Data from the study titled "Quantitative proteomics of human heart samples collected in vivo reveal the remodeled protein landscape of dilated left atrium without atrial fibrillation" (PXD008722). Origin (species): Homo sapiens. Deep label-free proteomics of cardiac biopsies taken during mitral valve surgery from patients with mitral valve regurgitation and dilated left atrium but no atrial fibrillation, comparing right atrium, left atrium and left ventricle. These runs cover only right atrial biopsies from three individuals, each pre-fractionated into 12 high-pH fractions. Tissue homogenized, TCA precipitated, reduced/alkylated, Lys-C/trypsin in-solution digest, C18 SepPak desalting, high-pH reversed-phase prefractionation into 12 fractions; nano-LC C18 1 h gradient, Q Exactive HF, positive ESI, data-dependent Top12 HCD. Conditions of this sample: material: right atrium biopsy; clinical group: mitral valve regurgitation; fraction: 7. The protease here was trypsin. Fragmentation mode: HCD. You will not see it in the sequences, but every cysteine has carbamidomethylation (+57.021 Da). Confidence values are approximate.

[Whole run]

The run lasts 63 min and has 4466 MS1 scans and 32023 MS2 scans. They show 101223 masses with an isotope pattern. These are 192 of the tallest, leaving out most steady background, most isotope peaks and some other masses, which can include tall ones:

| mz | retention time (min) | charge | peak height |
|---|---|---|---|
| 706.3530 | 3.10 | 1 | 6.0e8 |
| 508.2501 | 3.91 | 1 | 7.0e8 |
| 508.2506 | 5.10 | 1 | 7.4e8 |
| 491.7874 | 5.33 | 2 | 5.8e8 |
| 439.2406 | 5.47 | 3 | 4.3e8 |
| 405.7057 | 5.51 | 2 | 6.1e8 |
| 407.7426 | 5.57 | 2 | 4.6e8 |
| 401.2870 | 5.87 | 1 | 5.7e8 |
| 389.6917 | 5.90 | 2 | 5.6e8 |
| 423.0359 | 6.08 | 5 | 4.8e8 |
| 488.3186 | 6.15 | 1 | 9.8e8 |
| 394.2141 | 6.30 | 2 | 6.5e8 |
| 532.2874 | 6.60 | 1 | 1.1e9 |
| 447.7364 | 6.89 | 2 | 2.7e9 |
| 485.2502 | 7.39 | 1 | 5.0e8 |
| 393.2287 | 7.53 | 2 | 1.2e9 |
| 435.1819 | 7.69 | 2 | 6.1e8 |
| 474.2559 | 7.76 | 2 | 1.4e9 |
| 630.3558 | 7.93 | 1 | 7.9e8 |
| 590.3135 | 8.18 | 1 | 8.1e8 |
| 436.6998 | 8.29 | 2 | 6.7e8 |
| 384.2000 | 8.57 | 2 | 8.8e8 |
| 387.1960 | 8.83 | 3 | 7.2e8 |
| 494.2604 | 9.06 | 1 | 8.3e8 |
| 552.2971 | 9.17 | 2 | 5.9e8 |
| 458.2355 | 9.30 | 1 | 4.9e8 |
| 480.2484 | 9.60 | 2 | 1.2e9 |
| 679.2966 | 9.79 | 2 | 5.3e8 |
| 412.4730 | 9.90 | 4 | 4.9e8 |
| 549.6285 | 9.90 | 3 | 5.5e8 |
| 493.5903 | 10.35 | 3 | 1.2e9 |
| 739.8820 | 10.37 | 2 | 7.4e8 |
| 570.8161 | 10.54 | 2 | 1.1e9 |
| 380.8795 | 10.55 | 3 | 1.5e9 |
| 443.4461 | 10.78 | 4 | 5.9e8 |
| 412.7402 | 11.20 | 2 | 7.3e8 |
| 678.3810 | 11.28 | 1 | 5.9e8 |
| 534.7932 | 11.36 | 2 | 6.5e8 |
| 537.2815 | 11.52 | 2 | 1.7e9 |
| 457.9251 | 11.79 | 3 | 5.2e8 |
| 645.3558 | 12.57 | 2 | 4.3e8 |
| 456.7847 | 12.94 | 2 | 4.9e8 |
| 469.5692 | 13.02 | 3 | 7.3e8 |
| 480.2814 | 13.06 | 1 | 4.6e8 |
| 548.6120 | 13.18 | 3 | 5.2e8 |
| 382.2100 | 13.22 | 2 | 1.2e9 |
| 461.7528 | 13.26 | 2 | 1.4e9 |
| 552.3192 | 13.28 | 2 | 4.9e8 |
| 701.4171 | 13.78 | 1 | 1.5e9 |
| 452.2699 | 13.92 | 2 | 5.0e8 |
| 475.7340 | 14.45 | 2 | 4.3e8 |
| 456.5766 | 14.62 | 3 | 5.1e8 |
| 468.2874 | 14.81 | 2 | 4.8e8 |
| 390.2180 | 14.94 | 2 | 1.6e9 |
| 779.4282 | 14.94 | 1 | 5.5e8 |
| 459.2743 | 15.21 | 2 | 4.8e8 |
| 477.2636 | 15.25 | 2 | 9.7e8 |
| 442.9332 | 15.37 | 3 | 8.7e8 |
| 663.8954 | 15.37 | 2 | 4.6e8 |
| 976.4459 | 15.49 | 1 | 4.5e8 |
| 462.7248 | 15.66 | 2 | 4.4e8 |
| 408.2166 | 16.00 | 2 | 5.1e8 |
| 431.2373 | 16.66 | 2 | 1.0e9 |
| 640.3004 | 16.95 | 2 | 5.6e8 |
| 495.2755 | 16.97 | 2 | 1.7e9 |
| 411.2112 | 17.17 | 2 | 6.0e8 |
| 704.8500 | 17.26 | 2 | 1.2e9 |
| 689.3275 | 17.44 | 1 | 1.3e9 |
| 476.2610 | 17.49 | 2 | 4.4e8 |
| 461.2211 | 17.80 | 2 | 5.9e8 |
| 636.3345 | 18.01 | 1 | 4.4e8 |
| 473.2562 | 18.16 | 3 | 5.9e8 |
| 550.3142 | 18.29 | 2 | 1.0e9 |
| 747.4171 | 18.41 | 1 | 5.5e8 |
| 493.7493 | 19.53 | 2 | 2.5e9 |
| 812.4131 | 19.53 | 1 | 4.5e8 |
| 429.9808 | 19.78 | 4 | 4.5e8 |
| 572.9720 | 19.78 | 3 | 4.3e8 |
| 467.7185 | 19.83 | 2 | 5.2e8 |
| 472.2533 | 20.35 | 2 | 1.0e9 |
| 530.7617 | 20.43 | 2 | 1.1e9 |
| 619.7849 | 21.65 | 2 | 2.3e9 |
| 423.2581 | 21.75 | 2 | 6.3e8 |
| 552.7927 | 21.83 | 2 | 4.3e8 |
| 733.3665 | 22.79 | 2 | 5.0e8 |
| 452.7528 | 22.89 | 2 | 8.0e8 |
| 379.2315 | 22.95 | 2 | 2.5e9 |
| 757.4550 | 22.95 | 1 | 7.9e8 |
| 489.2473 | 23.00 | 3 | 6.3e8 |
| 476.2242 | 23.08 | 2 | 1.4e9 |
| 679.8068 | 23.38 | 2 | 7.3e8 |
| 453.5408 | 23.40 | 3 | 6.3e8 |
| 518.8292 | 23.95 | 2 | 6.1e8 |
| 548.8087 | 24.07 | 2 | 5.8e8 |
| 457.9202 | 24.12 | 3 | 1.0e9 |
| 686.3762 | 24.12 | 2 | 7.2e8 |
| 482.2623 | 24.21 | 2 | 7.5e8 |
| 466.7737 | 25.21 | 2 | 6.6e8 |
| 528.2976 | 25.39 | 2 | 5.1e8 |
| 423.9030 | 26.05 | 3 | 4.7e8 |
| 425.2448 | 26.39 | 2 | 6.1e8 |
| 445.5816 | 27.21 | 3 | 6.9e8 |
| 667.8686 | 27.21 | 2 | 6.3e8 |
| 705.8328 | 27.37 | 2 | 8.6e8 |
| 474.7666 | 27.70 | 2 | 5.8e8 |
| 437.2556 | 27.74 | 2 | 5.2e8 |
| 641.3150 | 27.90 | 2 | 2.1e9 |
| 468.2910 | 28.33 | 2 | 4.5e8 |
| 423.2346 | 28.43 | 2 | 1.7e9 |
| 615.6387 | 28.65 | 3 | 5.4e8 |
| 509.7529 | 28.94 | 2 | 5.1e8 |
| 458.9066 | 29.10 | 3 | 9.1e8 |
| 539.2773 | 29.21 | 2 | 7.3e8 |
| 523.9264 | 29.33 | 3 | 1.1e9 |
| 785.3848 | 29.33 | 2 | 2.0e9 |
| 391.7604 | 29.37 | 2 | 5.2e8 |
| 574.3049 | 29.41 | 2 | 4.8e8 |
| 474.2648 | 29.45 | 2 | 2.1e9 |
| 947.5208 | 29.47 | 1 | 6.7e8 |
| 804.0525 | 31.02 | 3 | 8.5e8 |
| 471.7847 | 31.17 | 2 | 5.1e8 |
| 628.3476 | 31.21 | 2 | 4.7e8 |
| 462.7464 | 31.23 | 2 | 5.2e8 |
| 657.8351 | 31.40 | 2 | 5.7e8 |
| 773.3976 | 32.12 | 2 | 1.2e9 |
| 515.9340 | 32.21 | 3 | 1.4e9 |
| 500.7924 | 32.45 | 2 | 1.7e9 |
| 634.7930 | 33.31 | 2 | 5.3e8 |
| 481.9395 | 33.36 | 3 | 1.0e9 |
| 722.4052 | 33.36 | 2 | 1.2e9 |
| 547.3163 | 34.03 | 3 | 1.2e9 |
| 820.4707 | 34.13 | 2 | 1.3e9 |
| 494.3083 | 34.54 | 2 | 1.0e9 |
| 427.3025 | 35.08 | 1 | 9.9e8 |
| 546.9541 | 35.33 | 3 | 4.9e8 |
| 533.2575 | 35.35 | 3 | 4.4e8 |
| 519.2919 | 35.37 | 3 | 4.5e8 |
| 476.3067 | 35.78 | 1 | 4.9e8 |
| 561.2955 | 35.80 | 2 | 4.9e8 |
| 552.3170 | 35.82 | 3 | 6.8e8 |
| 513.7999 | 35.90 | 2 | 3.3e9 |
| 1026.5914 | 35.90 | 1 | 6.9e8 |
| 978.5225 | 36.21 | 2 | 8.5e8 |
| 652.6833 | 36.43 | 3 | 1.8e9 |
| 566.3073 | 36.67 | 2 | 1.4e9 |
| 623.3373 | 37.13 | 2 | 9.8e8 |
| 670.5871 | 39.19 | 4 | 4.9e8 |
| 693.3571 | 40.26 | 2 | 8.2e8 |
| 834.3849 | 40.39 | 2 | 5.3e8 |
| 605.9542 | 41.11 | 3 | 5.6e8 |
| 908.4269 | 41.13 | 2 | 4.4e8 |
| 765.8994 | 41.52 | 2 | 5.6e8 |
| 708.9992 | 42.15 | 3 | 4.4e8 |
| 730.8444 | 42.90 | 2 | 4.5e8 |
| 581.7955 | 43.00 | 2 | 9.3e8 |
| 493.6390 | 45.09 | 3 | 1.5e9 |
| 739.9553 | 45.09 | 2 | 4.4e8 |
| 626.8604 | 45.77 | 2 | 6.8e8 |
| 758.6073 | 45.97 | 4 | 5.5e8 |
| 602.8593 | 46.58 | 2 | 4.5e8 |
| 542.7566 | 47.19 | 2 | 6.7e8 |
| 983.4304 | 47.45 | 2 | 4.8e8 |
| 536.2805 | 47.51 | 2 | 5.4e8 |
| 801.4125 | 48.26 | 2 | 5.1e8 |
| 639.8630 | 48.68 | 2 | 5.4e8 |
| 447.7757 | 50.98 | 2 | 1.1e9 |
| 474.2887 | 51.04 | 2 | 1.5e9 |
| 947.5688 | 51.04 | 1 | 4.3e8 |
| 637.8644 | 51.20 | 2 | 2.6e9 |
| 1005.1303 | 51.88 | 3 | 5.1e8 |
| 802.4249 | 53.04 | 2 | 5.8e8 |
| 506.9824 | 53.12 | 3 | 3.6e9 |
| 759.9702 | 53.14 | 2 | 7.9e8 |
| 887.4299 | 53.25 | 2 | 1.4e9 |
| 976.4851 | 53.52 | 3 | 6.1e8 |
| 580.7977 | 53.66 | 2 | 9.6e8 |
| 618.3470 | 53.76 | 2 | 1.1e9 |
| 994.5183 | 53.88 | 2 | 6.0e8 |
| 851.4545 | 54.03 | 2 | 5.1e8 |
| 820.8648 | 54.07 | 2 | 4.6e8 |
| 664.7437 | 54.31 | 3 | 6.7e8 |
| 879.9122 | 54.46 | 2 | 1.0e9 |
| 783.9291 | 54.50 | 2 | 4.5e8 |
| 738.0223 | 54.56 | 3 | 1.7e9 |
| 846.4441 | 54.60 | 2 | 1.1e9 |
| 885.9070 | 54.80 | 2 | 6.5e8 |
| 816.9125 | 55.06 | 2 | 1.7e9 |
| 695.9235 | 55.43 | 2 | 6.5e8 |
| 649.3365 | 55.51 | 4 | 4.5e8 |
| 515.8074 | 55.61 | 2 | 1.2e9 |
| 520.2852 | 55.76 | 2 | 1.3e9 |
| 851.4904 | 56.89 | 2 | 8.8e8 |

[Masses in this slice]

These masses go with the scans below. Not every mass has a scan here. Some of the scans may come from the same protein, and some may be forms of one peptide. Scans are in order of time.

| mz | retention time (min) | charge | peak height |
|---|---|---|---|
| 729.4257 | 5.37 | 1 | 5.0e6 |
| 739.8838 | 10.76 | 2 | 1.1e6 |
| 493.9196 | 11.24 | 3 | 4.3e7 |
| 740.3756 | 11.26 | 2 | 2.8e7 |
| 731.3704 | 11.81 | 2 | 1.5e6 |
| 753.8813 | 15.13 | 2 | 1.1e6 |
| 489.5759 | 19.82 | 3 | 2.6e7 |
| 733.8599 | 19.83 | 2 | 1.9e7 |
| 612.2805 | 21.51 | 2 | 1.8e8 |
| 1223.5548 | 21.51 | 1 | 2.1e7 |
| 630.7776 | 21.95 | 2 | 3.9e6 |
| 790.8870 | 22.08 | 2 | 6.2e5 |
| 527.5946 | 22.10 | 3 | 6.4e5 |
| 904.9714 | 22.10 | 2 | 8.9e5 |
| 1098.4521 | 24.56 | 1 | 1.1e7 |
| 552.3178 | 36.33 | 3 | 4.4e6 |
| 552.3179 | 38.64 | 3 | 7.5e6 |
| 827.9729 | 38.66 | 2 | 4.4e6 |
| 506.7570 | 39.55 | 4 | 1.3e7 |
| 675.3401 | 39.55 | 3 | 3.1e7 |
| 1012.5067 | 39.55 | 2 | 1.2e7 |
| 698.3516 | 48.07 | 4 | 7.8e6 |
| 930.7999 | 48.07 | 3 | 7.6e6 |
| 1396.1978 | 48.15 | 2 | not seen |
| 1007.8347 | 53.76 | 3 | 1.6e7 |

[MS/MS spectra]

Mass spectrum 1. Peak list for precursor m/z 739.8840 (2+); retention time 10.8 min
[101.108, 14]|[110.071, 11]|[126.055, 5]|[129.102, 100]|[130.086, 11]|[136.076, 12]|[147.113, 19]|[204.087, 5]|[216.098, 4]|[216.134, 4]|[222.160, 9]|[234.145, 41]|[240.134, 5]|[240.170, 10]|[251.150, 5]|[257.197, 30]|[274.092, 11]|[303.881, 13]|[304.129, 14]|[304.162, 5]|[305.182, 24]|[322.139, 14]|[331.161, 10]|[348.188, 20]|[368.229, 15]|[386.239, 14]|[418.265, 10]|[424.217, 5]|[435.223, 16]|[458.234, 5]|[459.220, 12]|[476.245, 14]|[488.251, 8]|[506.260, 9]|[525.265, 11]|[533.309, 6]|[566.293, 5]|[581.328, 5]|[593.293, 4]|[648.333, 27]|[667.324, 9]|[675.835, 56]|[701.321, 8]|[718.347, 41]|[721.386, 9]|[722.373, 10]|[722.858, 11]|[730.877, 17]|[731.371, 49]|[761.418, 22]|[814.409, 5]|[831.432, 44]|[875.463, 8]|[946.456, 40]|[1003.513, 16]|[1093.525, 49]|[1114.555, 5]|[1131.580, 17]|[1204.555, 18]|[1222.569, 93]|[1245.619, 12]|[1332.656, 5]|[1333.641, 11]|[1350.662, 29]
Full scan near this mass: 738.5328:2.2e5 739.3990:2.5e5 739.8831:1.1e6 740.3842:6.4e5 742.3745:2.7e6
Best hit: KKEFDINQQNSK
Conf.: 99%
Other contenders: none close
Protein: Myosin-6 (MYH6, P13533)
Fragment annotation: 101.108 (a1); 129.102 (y1-H2O); 130.086 (y1-NH3); 147.113 (y1); 216.134 (y2-H2O); 234.145 (y2); 240.170 (b2-NH3); 257.197 (b2); 331.161 (y3-NH3); 348.188 (y3); 368.229 (b3-H2O); 386.239 (b3); 458.234 (y4-H2O); 459.220 (y4-NH3); 476.245 (y4); 533.309 (b4); 566.293 (b9^2); 648.333 (b5); 667.324 (y11-NH3^2); 675.835 (y11^2); 701.321 (y6-NH3); 718.347 (y6); 730.877 (precursor-H2O^2); 731.371 (precursor-NH3^2); 761.418 (b6); 814.409 (y7-NH3); 831.432 (y7); 875.463 (b7); 946.456 (y8); 1003.513 (b8); 1093.525 (y9); 1114.555 (b9-NH3); 1131.580 (b9); 1204.555 (y10-H2O); 1222.569 (y10); 1245.619 (b10); 1332.656 (b11); 1333.641 (y11-NH3); 1350.662 (y11)

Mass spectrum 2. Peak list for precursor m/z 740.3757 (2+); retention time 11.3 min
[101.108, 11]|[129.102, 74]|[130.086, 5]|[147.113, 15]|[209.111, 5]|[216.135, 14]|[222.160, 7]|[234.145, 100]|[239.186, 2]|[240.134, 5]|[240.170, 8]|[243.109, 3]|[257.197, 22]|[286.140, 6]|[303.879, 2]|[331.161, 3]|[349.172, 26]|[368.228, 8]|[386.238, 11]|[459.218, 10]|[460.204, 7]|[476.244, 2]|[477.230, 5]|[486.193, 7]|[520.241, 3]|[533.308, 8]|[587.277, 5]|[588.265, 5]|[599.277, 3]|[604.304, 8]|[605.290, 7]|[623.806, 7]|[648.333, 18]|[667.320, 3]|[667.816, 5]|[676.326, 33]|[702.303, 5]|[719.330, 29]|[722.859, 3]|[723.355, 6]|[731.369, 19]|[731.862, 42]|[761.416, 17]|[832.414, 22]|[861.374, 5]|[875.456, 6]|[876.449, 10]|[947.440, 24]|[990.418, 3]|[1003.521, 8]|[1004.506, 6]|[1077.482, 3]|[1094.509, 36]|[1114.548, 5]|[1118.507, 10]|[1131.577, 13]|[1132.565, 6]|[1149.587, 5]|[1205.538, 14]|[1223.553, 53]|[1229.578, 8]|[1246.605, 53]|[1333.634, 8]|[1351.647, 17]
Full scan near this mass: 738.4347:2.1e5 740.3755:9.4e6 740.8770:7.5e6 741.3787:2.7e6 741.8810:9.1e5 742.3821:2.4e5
Relative to scan 1, this peptide measures about 0.98 Da heavier. Shared peaks include scan 1's b4, b5, b6, b7, b8, b9, y1 and y2. Shifted by that mass: scan 1's b10 to 1246.605, b11 to 1333.634, y3 to 349.172, y4 to 477.230, y6 to 719.330.
Best hit: KKEFDINQQN(deam)SK
Conf.: 99%
Other contenders: none close
Protein: Myosin-6 (MYH6, P13533)
Fragment annotation: 101.108 (a1); 129.102 (y1-H2O); 130.086 (y1-NH3); 147.113 (y1); 216.135 (y2-H2O); 234.145 (y2); 239.186 (b2-H2O); 240.170 (b2-NH3); 243.109 (int(NQ)); 257.197 (b2); 331.161 (y3-H2O); 349.172 (y3); 368.228 (b3-H2O); 386.238 (b3); 459.218 (y4-H2O); 460.204 (y4-NH3); 477.230 (y4); 486.193 (int(NQQN(deam))); 520.241 (int(KEFD)); 533.308 (b4); 587.277 (y5-H2O); 588.265 (y5-NH3); 605.290 (y5); 623.806 (b10^2); 648.333 (b5); 667.320 (b11^2); 667.816 (y11-NH3^2); 676.326 (y11^2); 702.303 (y6-NH3); 719.330 (y6); 731.369 (precursor-H2O^2); 731.862 (precursor-NH3^2); 761.416 (b6); 832.414 (y7); 875.456 (b7); 947.440 (y8); 1003.521 (b8); 1077.482 (y9-NH3); 1094.509 (y9); 1114.548 (b9-NH3); 1131.577 (b9); 1205.538 (y10-H2O); 1223.553 (y10); 1229.578 (b10-NH3); 1246.605 (b10); 1333.634 (b11); 1351.647 (y11)

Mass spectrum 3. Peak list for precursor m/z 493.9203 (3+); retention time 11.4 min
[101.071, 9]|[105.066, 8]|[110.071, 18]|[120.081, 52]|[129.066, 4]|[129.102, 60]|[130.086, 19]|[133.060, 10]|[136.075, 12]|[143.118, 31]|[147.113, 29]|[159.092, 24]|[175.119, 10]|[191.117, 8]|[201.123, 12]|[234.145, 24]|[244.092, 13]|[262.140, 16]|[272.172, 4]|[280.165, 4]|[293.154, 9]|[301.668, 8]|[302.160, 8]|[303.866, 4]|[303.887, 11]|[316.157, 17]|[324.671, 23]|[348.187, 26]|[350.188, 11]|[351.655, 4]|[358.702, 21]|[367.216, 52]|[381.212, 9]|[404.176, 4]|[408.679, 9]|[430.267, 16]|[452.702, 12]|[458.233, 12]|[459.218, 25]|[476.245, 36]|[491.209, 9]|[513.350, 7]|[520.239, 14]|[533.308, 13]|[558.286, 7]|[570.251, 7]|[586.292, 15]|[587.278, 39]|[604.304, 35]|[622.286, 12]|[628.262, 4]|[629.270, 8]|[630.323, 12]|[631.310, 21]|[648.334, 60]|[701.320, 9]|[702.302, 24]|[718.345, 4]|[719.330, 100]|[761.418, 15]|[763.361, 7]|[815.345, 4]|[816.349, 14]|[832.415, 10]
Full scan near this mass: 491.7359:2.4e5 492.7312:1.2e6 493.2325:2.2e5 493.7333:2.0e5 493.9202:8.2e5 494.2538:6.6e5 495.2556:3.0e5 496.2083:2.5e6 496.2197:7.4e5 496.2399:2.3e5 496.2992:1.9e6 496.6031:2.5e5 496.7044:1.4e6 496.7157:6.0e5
The same neutral mass as scan 2, at another charge and at about the same time. A modification may sit on another residue here, which would move the fragments between the two sites. Recurring here: scan 2's b4, b5, b6, y1, y2, y6 and y7.
Best hit: KKEFDIN(deam)QQNSK
Conf.: 98%
Other contenders: none close
Protein: Myosin-6 (MYH6, P13533)
Fragment annotation: 101.071 (imm Q); 120.081 (imm F); 129.102 (b2^2); 130.086 (y1-NH3); 147.113 (y1); 234.145 (y2); 244.092 (int(N(deam)Q)); 316.157 (b5-NH3^2); 324.671 (b5^2); 348.187 (y3); 351.655 (y6-NH3^2); 381.212 (b6^2); 458.233 (y4-H2O); 459.218 (y4-NH3); 476.245 (y4); 520.239 (int(KEFD)); 533.308 (b4); 586.292 (y5-H2O); 587.278 (y5-NH3); 604.304 (y5); 630.323 (b5-H2O); 631.310 (b5-NH3); 648.334 (b5); 701.320 (y6-H2O); 702.302 (y6-NH3); 719.330 (y6); 761.418 (b6); 832.415 (y7)

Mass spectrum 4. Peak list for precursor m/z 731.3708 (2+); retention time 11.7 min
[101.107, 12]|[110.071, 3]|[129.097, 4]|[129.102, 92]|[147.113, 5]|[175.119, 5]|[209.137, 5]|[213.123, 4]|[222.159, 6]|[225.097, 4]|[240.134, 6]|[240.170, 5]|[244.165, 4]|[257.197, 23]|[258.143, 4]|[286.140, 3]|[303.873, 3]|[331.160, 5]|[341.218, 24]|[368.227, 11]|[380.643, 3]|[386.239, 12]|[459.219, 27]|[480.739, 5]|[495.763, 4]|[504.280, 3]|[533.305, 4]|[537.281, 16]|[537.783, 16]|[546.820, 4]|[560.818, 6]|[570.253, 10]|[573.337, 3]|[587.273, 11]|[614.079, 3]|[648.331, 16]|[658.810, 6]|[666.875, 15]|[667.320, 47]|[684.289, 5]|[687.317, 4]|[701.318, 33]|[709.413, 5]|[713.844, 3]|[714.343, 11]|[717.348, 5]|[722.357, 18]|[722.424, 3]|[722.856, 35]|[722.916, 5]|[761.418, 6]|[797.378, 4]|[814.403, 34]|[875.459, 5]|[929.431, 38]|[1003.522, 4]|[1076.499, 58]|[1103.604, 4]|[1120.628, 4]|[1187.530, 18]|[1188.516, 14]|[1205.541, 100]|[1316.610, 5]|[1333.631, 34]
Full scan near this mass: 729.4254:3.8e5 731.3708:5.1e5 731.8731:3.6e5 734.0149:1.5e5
Compared with scan 1, the neutral mass is about 17.03 Da lighter. Recurring here: that scan's b2, b3, b4, b5, b6, b7, b8 and y1. Shifted by that mass: that scan's y3 to 331.160, y4 to 459.219, y6 to 701.318, y7 to 814.403, y8 to 929.431.
Best hit: KKEFDINQQN(-nh3)SK
Conf.: 65%
Other contenders: KKEFDINQQ(-nh3)NSK (10%)
Localization is not certain.
Protein: Myosin-6 (MYH6, P13533), if the peptide is right
Fragment annotation, assuming the first: 101.107 (a1); 129.102 (y1-H2O); 147.113 (y1); 240.134 (int(KE-H2O)); 240.170 (b2-NH3); 257.197 (b2); 258.143 (int(KE)); 331.160 (y3); 368.227 (b3-H2O); 386.239 (b3); 459.219 (y4); 533.305 (b4); 570.253 (y5-NH3); 587.273 (y5); 648.331 (b5); 658.810 (y11-NH3^2); 667.320 (y11^2); 684.289 (y6-NH3); 701.318 (y6); 722.357 (precursor-H2O^2); 722.856 (precursor-NH3^2); 761.418 (b6); 797.378 (y7-NH3); 814.403 (y7); 875.459 (b7); 929.431 (y8); 1003.522 (b8); 1076.499 (y9); 1187.530 (y10-H2O); 1188.516 (y10-NH3); 1205.541 (y10); 1316.610 (y11-NH3); 1333.631 (y11)

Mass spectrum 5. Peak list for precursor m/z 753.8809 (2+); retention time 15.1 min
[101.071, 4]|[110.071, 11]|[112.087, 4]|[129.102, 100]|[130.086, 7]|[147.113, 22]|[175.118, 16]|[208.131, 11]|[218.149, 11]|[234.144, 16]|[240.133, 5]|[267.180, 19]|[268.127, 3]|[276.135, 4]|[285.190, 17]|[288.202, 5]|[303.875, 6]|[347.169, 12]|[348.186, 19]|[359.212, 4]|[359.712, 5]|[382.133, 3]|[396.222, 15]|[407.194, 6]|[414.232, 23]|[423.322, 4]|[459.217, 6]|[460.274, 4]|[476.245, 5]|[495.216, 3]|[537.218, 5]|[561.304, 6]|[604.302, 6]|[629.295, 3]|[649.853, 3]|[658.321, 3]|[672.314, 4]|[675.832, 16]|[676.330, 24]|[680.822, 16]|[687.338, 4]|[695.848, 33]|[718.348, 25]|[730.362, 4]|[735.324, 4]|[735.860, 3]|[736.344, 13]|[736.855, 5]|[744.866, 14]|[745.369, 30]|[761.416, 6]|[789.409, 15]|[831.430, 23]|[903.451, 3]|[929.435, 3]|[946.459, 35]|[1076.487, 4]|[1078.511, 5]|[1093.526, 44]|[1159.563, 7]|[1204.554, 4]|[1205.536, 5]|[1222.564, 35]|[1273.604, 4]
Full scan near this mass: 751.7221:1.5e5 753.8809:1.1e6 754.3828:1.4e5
Best hit: (fo)-KKEFDINQQNSK
Conf.: 45%
Other contenders: K(fo)KEFDINQQNSK (30%); KK(fo)EFDINQQNSK (15%)
Localization is not certain.
Protein: Myosin-6 (MYH6, P13533)
Fragment annotation, assuming the first: 101.071 (imm Q); 129.102 (a1); 130.086 (y1-NH3); 147.113 (y1); 234.144 (y2); 267.180 (b2-H2O); 285.190 (b2); 348.186 (y3); 396.222 (b3-H2O); 414.232 (b3); 459.217 (y4-NH3); 476.245 (y4); 561.304 (b4); 604.302 (y5); 658.321 (b5-H2O); 672.314 (b11-NH3^2); 675.832 (y11^2); 676.330 (b5); 680.822 (b11^2); 718.348 (y6); 744.866 (precursor-H2O^2); 745.369 (precursor-NH3^2); 761.416 (a6); 789.409 (b6); 831.430 (y7); 903.451 (b7); 929.435 (y8-NH3); 946.459 (y8); 1076.487 (y9-NH3); 1093.526 (y9); 1159.563 (b9); 1204.554 (y10-H2O); 1205.536 (y10-NH3); 1222.564 (y10); 1273.604 (b10)

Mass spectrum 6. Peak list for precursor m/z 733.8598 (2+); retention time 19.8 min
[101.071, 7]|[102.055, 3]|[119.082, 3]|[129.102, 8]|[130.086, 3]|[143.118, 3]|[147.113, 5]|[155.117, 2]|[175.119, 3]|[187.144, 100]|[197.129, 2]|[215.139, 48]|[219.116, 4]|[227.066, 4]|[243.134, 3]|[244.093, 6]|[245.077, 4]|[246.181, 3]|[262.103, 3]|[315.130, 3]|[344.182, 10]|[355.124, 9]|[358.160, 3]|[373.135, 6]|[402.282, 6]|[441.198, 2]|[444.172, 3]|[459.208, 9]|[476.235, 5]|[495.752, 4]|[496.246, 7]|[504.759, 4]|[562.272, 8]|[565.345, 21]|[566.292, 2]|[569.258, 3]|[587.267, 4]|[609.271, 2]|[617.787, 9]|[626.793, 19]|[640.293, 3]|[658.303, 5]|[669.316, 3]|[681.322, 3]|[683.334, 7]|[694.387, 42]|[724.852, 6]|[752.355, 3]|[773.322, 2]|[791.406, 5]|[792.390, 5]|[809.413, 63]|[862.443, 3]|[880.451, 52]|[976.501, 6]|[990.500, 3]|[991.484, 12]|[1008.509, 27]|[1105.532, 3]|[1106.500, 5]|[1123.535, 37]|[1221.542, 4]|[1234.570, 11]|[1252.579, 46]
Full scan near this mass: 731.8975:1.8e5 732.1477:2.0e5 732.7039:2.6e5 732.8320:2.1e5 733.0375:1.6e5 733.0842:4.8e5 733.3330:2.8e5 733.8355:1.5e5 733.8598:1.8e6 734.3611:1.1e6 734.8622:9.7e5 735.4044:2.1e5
Best hit: TLEDQAN(deam)EYRVK
Conf.: 99%
Other contenders: none close
Protein: Myosin-6 (MYH6, P13533)
Fragment annotation: 101.071 (imm Q); 102.055 (imm E); 129.102 (y1-H2O); 130.086 (y1-NH3); 147.113 (y1); 187.144 (a2); 197.129 (b2-H2O); 215.139 (b2); 227.066 (int(ED-H2O)); 243.134 (int(LE)); 244.093 (int(DQ)); 245.077 (int(ED)); 246.181 (y2); 315.130 (int(DQA)); 344.182 (b3); 355.124 (int(EDQ-H2O)); 358.160 (int(LED)); 373.135 (int(EDQ)); 402.282 (y3); 441.198 (b4-H2O); 444.172 (int(EDQA)); 459.208 (b4); 495.752 (y8-H2O^2); 496.246 (y8-NH3^2); 504.759 (y8^2); 562.272 (y9^2); 565.345 (y4); 569.258 (b5-H2O); 587.267 (b5); 617.787 (y10-H2O^2); 626.793 (y10^2); 640.293 (b6-H2O); 658.303 (b6); 683.334 (y11^2); 694.387 (y5); 724.852 (precursor-H2O^2); 791.406 (y6-H2O); 792.390 (y6-NH3); 809.413 (y6); 862.443 (y7-H2O); 880.451 (y7); 990.500 (y8-H2O); 991.484 (y8-NH3); 1008.509 (y8); 1105.532 (y9-H2O); 1106.500 (y9-NH3); 1123.535 (y9); 1221.542 (b10); 1234.570 (y10-H2O); 1252.579 (y10)

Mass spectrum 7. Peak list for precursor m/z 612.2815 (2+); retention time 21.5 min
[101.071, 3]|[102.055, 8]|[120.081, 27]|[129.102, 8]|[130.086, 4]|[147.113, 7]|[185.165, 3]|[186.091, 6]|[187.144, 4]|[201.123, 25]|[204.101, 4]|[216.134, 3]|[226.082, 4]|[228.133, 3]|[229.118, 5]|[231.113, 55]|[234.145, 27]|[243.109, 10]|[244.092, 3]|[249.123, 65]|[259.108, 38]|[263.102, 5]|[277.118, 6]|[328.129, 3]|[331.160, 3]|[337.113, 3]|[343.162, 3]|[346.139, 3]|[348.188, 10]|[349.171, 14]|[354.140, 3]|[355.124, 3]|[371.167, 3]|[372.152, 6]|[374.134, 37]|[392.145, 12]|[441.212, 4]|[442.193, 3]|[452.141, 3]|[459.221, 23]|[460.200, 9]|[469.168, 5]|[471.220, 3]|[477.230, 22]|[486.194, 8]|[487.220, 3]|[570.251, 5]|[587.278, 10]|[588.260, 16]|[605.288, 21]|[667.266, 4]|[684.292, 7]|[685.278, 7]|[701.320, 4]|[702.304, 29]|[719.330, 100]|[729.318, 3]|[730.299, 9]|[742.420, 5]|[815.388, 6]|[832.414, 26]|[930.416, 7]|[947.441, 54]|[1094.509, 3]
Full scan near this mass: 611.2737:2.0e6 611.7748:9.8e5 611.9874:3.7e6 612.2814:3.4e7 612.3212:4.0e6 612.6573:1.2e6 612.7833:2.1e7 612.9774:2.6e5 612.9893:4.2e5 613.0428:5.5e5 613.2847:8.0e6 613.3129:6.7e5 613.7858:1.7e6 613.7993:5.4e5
Against scan 2, this peptide measures about 256.19 Da lighter. Recurring here: scan 2's y2, y3, y4, y5, y6, y7, y8 and y9. Moved by the same mass: that scan's b4 to 277.118 (b2 here), b5 to 392.145 (b3 here).
Best hit: EFDINQQN(deam)SK
Conf.: 85%
Other contenders: EFDINQQ(deam)NSK (10%)
Localization is not certain.
Protein: Myosin-6 (MYH6, P13533)
Fragment annotation, assuming the first: 101.071 (imm Q); 102.055 (a1); 120.081 (imm F); 129.102 (y1-H2O); 130.086 (y1-NH3); 147.113 (y1); 201.123 (int(DI-CO)); 216.134 (y2-H2O); 228.133 (int(IN)); 229.118 (int(DI)); 234.145 (y2); 243.109 (int(NQ)); 244.092 (int(QN(deam))); 249.123 (a2); 259.108 (b2-H2O); 263.102 (int(FD)); 277.118 (b2); 331.160 (y3-H2O); 343.162 (int(DIN)); 349.171 (y3); 371.167 (int(NQQ)); 372.152 (int(QQN(deam))); 374.134 (b3-H2O); 392.145 (b3); 459.221 (y4-H2O); 460.200 (y4-NH3); 471.220 (int(DINQ)); 477.230 (y4); 486.194 (int(NQQN(deam))); 487.220 (b4-H2O); 587.278 (y5-H2O); 588.260 (y5-NH3); 605.288 (y5); 701.320 (y6-H2O); 702.304 (y6-NH3); 719.330 (y6); 729.318 (b6-H2O); 730.299 (b6-NH3); 815.388 (y7-NH3); 832.414 (y7); 930.416 (y8-NH3); 947.441 (y8); 1094.509 (y9)

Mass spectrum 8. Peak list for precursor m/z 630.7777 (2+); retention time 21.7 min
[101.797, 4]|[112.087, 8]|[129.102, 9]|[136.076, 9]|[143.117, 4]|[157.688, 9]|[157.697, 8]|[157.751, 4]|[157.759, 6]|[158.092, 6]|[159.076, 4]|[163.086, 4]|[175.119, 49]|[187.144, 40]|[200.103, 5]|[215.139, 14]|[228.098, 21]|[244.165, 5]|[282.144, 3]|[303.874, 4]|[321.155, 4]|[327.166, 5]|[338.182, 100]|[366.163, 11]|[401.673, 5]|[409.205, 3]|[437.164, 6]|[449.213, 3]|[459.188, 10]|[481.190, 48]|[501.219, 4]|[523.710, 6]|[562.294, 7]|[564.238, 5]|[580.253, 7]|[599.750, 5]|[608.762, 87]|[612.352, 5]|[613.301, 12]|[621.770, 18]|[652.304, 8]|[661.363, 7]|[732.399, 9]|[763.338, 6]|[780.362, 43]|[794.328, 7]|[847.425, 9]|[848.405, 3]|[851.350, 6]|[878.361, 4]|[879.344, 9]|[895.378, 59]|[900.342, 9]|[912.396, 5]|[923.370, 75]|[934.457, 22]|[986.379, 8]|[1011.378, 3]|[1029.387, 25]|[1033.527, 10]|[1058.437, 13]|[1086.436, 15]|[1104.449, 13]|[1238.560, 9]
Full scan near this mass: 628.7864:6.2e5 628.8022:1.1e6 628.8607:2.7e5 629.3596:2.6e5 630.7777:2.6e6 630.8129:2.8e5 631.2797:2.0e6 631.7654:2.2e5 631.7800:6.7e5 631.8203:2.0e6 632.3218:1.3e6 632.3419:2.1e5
Against scan 6, this peptide measures about 206.16 Da lighter. The peaks in common include scan 6's b2. Shifted by that mass, divided by the ion's charge: scan 6's y10^2 to 523.710 (y8^2 here), y11^2 to 580.253 (y9^2 here).
Best hit: TLEDQANEYR plus a sodium ion in place of a proton (+21.982 Da), site not determined
Conf.: 90%
Other contenders: none close
Protein: Myosin-6 (MYH6, P13533)
Fragment annotation: 112.087 (imm R-NH3); 136.076 (imm Y); 158.092 (y1-NH3); 175.119 (y1); 187.144 (a2); 200.103 (int(QA)); 215.139 (b2); 321.155 (y2-NH3); 338.182 (y2); 366.163 (b3); 449.213 (y3-H2O); 481.190 (b4); 523.710 (y8^2); 564.238 (y4-NH3); 580.253 (y9^2); 621.770 (precursor-H2O^2); 652.304 (y5); 763.338 (y6-NH3); 780.362 (y6); 794.328 (b7); 878.361 (y7-NH3); 895.378 (a8); 923.370 (b8); 1029.387 (y8-NH3); 1058.437 (a9); 1086.436 (b9)

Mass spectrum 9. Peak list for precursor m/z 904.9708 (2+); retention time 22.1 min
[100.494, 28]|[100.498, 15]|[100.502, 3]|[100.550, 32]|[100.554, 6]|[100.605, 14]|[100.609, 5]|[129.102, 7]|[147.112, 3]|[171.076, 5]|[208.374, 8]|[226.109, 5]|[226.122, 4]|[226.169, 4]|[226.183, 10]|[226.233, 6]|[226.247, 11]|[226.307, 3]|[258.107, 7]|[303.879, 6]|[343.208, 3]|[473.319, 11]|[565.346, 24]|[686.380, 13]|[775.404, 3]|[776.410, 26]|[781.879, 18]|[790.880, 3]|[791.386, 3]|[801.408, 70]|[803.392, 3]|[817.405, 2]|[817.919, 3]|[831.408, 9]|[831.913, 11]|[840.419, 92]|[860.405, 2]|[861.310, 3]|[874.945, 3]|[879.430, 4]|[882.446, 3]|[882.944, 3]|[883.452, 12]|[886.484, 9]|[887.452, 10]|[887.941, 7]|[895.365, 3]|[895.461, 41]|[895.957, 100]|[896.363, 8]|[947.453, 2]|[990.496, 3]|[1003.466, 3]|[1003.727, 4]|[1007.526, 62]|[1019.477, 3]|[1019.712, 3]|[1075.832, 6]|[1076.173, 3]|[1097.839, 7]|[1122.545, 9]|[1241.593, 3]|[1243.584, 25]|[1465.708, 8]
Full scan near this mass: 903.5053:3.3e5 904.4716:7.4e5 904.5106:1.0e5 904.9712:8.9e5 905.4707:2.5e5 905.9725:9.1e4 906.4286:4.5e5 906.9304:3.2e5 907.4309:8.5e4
Best hit: VSRTLEDQANEYRVK via the M+1 peak
Conf.: 85%
Other contenders: none close
Protein: Myosin-6 (MYH6, P13533)
Fragment annotation: 129.102 (y1-H2O); 147.112 (y1); 343.208 (b3); 565.346 (y4); 686.380 (b6); 781.879 (b13^2); 801.408 (b7); 831.408 (b14^2); 831.913 (b14^2 iso1); 895.461 (precursor-H2O^2); 895.957 (precursor-NH3^2); 990.496 (y8-NH3); 1007.526 (y8); 1122.545 (y9); 1243.584 (b11); 1465.708 (y12)

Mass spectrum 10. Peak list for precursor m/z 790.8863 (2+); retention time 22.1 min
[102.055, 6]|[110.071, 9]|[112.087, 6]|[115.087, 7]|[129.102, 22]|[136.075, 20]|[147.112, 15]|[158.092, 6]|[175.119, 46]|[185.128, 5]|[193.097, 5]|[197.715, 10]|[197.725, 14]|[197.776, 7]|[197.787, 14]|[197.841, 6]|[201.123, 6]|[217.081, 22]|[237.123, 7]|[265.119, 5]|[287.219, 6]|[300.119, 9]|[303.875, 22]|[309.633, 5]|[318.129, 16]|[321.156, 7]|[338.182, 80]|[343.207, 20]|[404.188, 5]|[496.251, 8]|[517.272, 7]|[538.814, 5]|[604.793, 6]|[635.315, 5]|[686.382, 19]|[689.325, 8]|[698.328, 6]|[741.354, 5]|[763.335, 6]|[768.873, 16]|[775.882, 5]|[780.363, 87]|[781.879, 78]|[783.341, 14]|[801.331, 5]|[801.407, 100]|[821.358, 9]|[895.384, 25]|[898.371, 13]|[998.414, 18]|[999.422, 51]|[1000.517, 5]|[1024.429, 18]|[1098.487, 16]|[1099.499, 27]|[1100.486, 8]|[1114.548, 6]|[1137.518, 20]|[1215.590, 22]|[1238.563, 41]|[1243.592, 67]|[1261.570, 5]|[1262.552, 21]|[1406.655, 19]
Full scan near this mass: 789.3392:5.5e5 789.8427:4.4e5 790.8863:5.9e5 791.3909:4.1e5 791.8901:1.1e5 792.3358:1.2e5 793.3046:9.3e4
Against scan 8, the neutral mass is about 320.22 Da heavier. The peaks in common include that scan's y1, y2 and y6. Moved by the same mass: scan 8's b3 to 686.382 (b6 here), b4 to 801.407 (b7 here), b7 to 1114.548 (b10 here), b8 to 1243.592 (b11 here), b9 to 1406.655 (b12 here).
Best hit: VSRTLEDQANEYR
Conf.: 99%
Other contenders: none close
Protein: Myosin-6 (MYH6, P13533)
Fragment annotation: 102.055 (imm E); 112.087 (imm R-NH3); 136.075 (imm Y); 158.092 (y1-NH3); 175.119 (y1); 321.156 (y2-NH3); 338.182 (y2); 343.207 (b3); 686.382 (b6); 689.325 (y11-NH3^2); 741.354 (y12^2); 763.335 (y6-NH3); 780.363 (y6); 781.879 (precursor-H2O^2); 801.407 (b7); 895.384 (y7); 1024.429 (y8); 1114.548 (b10); 1137.518 (y9); 1215.590 (a11); 1238.563 (y10); 1243.592 (b11); 1406.655 (b12)

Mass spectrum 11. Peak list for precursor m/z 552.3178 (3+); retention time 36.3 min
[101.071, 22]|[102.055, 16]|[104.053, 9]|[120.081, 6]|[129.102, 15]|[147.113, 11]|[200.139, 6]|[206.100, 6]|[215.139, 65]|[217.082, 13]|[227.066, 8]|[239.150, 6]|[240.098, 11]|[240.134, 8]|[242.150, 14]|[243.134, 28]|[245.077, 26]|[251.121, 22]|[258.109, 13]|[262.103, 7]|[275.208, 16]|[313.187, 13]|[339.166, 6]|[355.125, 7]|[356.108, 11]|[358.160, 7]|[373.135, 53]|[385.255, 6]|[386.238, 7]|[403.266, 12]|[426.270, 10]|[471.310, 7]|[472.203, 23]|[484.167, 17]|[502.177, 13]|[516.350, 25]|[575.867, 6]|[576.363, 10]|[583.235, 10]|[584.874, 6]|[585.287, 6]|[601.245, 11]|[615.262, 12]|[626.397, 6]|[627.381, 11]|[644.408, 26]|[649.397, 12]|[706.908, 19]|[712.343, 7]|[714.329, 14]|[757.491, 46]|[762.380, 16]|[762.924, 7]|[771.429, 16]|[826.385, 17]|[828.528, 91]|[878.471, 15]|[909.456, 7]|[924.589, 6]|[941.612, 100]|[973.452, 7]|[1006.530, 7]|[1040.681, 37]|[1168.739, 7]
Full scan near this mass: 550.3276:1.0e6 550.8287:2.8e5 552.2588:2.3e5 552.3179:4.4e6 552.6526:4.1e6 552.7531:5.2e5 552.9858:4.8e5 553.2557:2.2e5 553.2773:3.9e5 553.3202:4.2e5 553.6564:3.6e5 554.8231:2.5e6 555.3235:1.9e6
Best hit: IEDEQVLALQLQKK
Conf.: 99%
Other contenders: none close
Protein: Myosin-6 (MYH6, P13533)
Fragment annotation: 101.071 (imm Q); 102.055 (imm E); 129.102 (y1-H2O); 147.113 (y1); 215.139 (a2); 217.082 (int(ED-CO)); 227.066 (int(ED-H2O)); 240.098 (int(EQ-H2O)); 242.150 (int(LQ)); 243.134 (b2); 245.077 (int(ED)); 258.109 (int(EQ)); 275.208 (y2); 313.187 (int(ALQ)); 355.125 (int(DEQ-H2O)); 358.160 (b3); 373.135 (int(DEQ)); 385.255 (y3-H2O); 386.238 (y3-NH3); 403.266 (y3); 426.270 (int(LALQ)); 471.310 (y8^2); 472.203 (int(DEQV)); 502.177 (int(EDEQ)); 516.350 (y4); 576.363 (y10-NH3^2); 584.874 (y10^2); 615.262 (b5); 627.381 (y5-NH3); 644.408 (y5); 649.397 (y11^2); 706.908 (y12^2); 714.329 (b6); 757.491 (y6); 771.429 (y13^2); 828.528 (y7); 924.589 (y8-NH3); 941.612 (y8); 1040.681 (y9); 1168.739 (y10)

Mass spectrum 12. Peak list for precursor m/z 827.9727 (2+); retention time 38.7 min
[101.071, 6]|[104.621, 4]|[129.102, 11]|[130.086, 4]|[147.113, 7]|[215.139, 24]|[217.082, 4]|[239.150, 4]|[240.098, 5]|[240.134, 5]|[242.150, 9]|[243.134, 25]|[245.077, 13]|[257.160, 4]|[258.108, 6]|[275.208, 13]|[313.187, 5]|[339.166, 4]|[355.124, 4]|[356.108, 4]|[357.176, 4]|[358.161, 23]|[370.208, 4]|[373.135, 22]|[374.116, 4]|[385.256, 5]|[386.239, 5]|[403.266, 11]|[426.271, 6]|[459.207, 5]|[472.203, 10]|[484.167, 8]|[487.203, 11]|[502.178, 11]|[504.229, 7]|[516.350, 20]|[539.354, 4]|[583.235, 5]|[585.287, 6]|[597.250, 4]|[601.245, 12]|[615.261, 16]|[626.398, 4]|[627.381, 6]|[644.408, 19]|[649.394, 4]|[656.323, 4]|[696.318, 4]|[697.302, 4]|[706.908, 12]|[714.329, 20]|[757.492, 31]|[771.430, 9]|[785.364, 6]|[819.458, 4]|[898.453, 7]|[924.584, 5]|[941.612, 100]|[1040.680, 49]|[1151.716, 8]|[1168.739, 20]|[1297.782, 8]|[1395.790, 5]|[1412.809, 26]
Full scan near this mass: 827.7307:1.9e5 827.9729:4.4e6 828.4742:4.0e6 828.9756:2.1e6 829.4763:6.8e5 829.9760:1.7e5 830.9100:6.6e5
Same neutral mass as scan 11, in a different charge state, but 2 min later. Recurring here: scan 11's y5, y6, y8, y9, y10, y11^2, y12^2 and y13^2.
Best hit: IEDEQVLALQLQKK
Conf.: 99%
Other contenders: none close
Protein: Myosin-6 (MYH6, P13533)
Fragment annotation: 101.071 (imm Q); 129.102 (y1-H2O); 130.086 (y1-NH3); 147.113 (y1); 215.139 (a2); 217.082 (int(ED-CO)); 240.098 (int(EQ-H2O)); 242.150 (int(LQ)); 243.134 (b2); 245.077 (int(ED)); 257.160 (int(QK)); 258.108 (int(EQ)); 275.208 (y2); 313.187 (int(ALQ)); 339.166 (int(EQV-H2O)); 355.124 (int(DEQ-H2O)); 356.108 (int(EDE-H2O)); 357.176 (int(EQV)); 358.161 (b3); 370.208 (int(QLQ)); 373.135 (int(DEQ)); 374.116 (int(EDE)); 385.256 (y3-H2O); 386.239 (y3-NH3); 403.266 (y3); 426.271 (int(LALQ)); 459.207 (a4); 472.203 (int(DEQV)); 487.203 (b4); 502.178 (int(EDEQ)); 516.350 (y4); 597.250 (b5-H2O); 615.261 (b5); 627.381 (y5-NH3); 644.408 (y5); 649.394 (y11^2); 696.318 (b6-H2O); 697.302 (b6-NH3); 706.908 (y12^2); 714.329 (b6); 757.492 (y6); 771.430 (y13^2); 819.458 (precursor-NH3^2); 898.453 (b8); 924.584 (y8-NH3); 941.612 (y8); 1040.680 (y9); 1151.716 (y10-NH3); 1168.739 (y10); 1297.782 (y11); 1395.790 (y12-NH3); 1412.809 (y12)

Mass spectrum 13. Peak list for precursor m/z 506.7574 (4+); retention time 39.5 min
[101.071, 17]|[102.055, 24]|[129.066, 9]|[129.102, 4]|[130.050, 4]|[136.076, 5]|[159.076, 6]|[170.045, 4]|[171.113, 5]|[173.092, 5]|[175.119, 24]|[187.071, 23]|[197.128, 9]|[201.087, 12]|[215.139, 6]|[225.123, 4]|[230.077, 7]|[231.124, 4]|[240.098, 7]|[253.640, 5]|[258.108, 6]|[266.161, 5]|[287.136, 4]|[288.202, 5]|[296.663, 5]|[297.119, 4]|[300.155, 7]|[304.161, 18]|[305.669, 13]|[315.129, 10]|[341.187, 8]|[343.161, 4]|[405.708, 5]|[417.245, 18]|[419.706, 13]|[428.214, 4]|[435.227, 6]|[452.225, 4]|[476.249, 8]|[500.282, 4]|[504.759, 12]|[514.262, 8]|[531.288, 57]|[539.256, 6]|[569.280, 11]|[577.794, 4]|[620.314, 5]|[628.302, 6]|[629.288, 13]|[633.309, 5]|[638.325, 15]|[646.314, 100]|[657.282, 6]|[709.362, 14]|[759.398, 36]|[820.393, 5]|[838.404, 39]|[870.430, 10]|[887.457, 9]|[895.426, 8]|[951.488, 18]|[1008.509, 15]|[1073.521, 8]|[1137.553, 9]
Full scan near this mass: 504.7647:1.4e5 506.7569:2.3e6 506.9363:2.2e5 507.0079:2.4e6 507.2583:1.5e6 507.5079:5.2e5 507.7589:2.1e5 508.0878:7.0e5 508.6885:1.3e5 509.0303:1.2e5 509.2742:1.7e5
Best hit: KHADSVAELGEQIDNLQ(deam)R
Conf.: 99%
Other contenders: none close
Protein: Myosin-6 (MYH6, P13533) (or a close relative)
Fragment annotation: 101.071 (imm Q); 102.055 (imm E); 159.076 (int(AD-CO)); 171.113 (int(VA)); 173.092 (int(AE-CO)); 175.119 (y1); 187.071 (int(AD)); 201.087 (int(AE)); 230.077 (int(DN)); 240.098 (int(EQ-H2O)); 258.108 (int(EQ)); 266.161 (b2); 287.136 (y2-NH3); 297.119 (int(GEQ-H2O)); 300.155 (int(VAE)); 304.161 (y2); 315.129 (int(GEQ)); 343.161 (int(IDN)); 417.245 (y3); 419.706 (b8^2); 428.214 (int(LGEQ)); 435.227 (y7-H2O^2); 452.225 (b4); 476.249 (b9^2); 504.759 (b10^2); 514.262 (y4-NH3); 531.288 (y4); 539.256 (b5); 569.280 (b11^2); 620.314 (b6-H2O); 628.302 (y5-H2O); 629.288 (y5-NH3); 633.309 (b12^2); 638.325 (b6); 646.314 (y5); 709.362 (b7); 759.398 (y6); 820.393 (b8-H2O); 838.404 (b8); 870.430 (y7-NH3); 887.457 (y7); 951.488 (b9); 1008.509 (b10); 1073.521 (y9); 1137.553 (b11)

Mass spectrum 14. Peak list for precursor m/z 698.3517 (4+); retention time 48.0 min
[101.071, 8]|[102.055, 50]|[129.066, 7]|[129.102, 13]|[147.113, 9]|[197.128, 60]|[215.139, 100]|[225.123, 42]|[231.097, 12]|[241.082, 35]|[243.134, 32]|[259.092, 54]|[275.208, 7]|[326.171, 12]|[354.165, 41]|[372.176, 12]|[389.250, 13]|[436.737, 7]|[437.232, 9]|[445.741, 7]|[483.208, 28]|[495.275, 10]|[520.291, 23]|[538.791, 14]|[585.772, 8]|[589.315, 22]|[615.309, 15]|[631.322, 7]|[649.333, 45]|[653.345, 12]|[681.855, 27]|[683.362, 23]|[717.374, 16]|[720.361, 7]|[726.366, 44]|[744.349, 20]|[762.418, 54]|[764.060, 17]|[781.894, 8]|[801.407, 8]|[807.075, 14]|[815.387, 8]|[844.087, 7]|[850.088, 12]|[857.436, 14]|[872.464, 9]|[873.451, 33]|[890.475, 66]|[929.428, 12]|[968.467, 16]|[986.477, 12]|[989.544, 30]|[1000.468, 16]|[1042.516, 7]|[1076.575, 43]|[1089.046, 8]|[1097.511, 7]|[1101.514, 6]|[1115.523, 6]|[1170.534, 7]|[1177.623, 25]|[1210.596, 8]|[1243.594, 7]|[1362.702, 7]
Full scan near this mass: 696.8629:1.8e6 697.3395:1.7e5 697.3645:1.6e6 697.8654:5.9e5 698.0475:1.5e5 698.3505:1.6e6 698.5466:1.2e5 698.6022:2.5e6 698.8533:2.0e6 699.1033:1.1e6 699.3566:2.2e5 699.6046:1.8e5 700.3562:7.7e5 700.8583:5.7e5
Best hit: ELEEISERLEEAGGATSVQIEMNKK
Conf.: 99%
Other contenders: none close
Protein: Myosin-6 (MYH6, P13533) (or a close relative)
Fragment annotation: 101.071 (imm Q); 102.055 (a1); 129.066 (int(AG)); 129.102 (y1-H2O); 147.113 (y1); 215.139 (a2); 225.123 (b2-H2O); 231.097 (int(EE-CO)); 241.082 (int(EE-H2O)); 243.134 (b2); 259.092 (int(EE)); 275.208 (y2); 354.165 (b3-H2O); 372.176 (b3); 389.250 (y3); 436.737 (y7-H2O^2); 437.232 (y7-NH3^2); 445.741 (y7^2); 483.208 (b4-H2O); 495.275 (y8^2); 520.291 (y4); 538.791 (y9^2); 589.315 (y10^2); 631.322 (y5-H2O); 649.333 (y5); 653.345 (y12^2); 681.855 (y13^2); 717.374 (y14^2); 726.366 (y20^3); 762.418 (y6); 764.060 (y21^3); 781.894 (y15^2); 807.075 (y22^3); 850.088 (y23^3); 872.464 (y7-H2O); 873.451 (y7-NH3); 890.475 (y7); 968.467 (b8-H2O); 986.477 (b8); 989.544 (y8); 1076.575 (y9); 1089.046 (y20^2); 1177.623 (y10); 1210.596 (b10-H2O); 1362.702 (y13)

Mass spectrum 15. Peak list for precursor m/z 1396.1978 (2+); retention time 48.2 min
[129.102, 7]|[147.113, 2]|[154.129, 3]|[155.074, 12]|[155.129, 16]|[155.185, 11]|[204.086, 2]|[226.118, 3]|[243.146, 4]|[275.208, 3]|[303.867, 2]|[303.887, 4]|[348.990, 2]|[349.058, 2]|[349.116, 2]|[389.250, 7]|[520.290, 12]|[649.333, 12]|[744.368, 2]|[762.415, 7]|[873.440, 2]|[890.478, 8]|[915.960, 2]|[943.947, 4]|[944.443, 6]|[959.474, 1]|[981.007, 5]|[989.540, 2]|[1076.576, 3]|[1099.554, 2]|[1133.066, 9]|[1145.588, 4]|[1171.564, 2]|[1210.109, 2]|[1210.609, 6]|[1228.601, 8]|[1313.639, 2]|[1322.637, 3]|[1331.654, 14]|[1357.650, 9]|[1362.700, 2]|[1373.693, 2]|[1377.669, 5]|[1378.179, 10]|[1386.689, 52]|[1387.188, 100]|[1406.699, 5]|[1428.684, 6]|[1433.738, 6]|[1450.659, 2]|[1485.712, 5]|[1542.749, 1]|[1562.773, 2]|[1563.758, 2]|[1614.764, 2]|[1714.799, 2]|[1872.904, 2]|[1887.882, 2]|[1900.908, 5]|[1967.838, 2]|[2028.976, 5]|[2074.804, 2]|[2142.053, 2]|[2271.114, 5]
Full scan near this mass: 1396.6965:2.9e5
Best hit: ELEEISERLEEAGGATSVQIEMNKK via the M+1 peak
Conf.: 99%
Other contenders: none close
Protein: Myosin-6 (MYH6, P13533) (or a close relative)
Fragment annotation: 129.102 (y1-H2O); 147.113 (y1); 243.146 (int(NK)); 275.208 (y2); 389.250 (y3); 520.290 (y4); 649.333 (y5); 762.415 (y6); 873.440 (y7-NH3); 890.478 (y7); 981.007 (y18^2); 989.540 (y8); 1076.576 (y9); 1099.554 (b9); 1145.588 (y21^2); 1210.109 (y22^2); 1210.609 (y22^2 iso1); 1228.601 (b10); 1313.639 (b24-H2O^2); 1322.637 (b24^2); 1357.650 (b11); 1362.700 (y13); 1386.689 (precursor-H2O^2); 1387.188 (precursor-NH3^2); 1428.684 (b12); 1433.738 (y14); 1485.712 (b13); 1562.773 (y15); 1714.799 (b16); 1900.908 (b18); 2028.976 (b19); 2142.053 (b20); 2271.114 (b21)

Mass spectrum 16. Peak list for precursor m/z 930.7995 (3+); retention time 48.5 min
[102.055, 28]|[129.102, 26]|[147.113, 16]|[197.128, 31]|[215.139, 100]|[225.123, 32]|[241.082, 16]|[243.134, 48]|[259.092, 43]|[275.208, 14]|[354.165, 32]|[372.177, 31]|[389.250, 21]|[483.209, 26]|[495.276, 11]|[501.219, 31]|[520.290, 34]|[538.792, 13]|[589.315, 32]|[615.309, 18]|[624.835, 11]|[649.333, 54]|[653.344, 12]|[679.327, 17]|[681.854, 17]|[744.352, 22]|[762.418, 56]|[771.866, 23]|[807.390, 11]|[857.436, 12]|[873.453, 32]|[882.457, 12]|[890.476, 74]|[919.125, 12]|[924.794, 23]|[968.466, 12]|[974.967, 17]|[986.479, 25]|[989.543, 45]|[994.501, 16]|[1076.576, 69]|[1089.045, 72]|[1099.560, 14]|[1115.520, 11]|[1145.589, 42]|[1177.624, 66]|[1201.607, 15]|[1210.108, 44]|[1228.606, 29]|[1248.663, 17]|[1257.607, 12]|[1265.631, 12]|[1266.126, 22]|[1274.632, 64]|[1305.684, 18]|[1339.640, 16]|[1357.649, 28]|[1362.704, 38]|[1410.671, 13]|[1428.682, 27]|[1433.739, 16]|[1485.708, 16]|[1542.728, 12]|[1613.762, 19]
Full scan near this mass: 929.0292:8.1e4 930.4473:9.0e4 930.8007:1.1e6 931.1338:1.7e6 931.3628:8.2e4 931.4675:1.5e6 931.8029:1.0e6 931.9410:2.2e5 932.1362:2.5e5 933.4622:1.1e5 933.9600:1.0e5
The same neutral mass as scan 14, at another charge. Shared peaks include that scan's y9, y9^2, y10, y10^2, y12^2, y13, y13^2 and y20^2.
Best hit: ELEEISERLEEAGGATSVQIEMNKK
Conf.: 99%
Other contenders: none close
Protein: Myosin-6 (MYH6, P13533) (or a close relative)
Fragment annotation: 102.055 (a1); 129.102 (y1-H2O); 147.113 (y1); 215.139 (a2); 225.123 (b2-H2O); 241.082 (int(EE-H2O)); 243.134 (b2); 259.092 (int(EE)); 275.208 (y2); 354.165 (b3-H2O); 372.177 (b3); 389.250 (y3); 483.209 (b4-H2O); 495.276 (y8^2); 501.219 (b4); 520.290 (y4); 538.792 (y9^2); 589.315 (y10^2); 624.835 (y11^2); 649.333 (y5); 653.344 (y12^2); 679.327 (b11^2); 681.854 (y13^2); 762.418 (y6); 771.866 (b14^2); 807.390 (b15^2); 873.453 (y7-NH3); 890.476 (y7); 924.794 (precursor-H2O^3); 968.466 (b8-H2O); 986.479 (b8); 989.543 (y8); 1076.576 (y9); 1089.045 (y20^2); 1099.560 (b9); 1145.589 (y21^2); 1177.624 (y10); 1201.607 (y22-NH3^2); 1210.108 (y22^2); 1228.606 (b10); 1248.663 (y11); 1265.631 (y23-H2O^2); 1266.126 (y23-NH3^2); 1274.632 (y23^2); 1305.684 (y12); 1339.640 (b11-H2O); 1357.649 (b11); 1362.704 (y13); 1410.671 (b12-H2O); 1428.682 (b12); 1433.739 (y14); 1485.708 (b13); 1542.728 (b14); 1613.762 (b15)

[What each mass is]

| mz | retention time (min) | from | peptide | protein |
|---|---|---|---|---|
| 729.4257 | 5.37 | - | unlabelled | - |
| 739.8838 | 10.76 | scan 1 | KKEFDINQQNSK | MYH6 |
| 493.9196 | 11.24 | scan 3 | KKEFDIN(deam)QQNSK | MYH6 |
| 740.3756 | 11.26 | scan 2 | KKEFDINQQN(deam)SK | MYH6 |
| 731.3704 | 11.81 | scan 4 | KKEFDINQQN(-nh3)SK (uncertain) | MYH6, if the peptide is right |
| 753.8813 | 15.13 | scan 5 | (fo)-KKEFDINQQNSK (site uncertain) | MYH6 |
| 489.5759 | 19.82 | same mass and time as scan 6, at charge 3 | TLEDQAN(deam)EYRVK | MYH6 |
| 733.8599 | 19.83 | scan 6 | TLEDQAN(deam)EYRVK | MYH6 |
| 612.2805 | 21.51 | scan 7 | EFDINQQN(deam)SK (site uncertain) | MYH6 |
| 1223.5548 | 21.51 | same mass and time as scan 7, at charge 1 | EFDINQQN(deam)SK (site uncertain) | MYH6 |
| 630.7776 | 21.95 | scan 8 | TLEDQANEYR, carrying a sodium ion in place of a proton (+21.982 Da) at an undetermined site | MYH6 |
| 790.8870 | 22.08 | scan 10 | VSRTLEDQANEYR | MYH6 |
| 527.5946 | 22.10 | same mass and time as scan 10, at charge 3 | VSRTLEDQANEYR | MYH6 |
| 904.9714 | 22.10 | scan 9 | VSRTLEDQANEYRVK via the M+1 peak | MYH6 |
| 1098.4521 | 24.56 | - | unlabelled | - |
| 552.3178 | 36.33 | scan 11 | IEDEQVLALQLQKK | MYH6 |
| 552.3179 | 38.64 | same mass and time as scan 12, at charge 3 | IEDEQVLALQLQKK | MYH6 |
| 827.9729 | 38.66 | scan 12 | IEDEQVLALQLQKK | MYH6 |
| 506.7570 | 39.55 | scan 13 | KHADSVAELGEQIDNLQ(deam)R | MYH6 (or a close relative) |
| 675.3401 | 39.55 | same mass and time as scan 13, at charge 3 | KHADSVAELGEQIDNLQ(deam)R | MYH6 (or a close relative) |
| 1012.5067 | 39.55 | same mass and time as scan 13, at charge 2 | KHADSVAELGEQIDNLQ(deam)R | MYH6 (or a close relative) |
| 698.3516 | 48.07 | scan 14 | ELEEISERLEEAGGATSVQIEMNKK | MYH6 (or a close relative) |
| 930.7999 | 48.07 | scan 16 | ELEEISERLEEAGGATSVQIEMNKK | MYH6 (or a close relative) |
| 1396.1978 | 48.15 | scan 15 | ELEEISERLEEAGGATSVQIEMNKK via the M+1 peak | MYH6 (or a close relative) |
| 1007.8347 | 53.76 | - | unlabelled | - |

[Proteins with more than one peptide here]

- Scans 1, 2, 3, 5, 6, 7, 8, 9, 10, 11, 12, 13, 14, 15 and 16: 9 peptides of Myosin-6 (MYH6, P13533). These scans cover residues 1084-1109, 1144-1168, 1197-1214 and 1250-1264 of its 1939 residues. 2 of the peptides could also come from a close relative. Scan 4 may belong here too.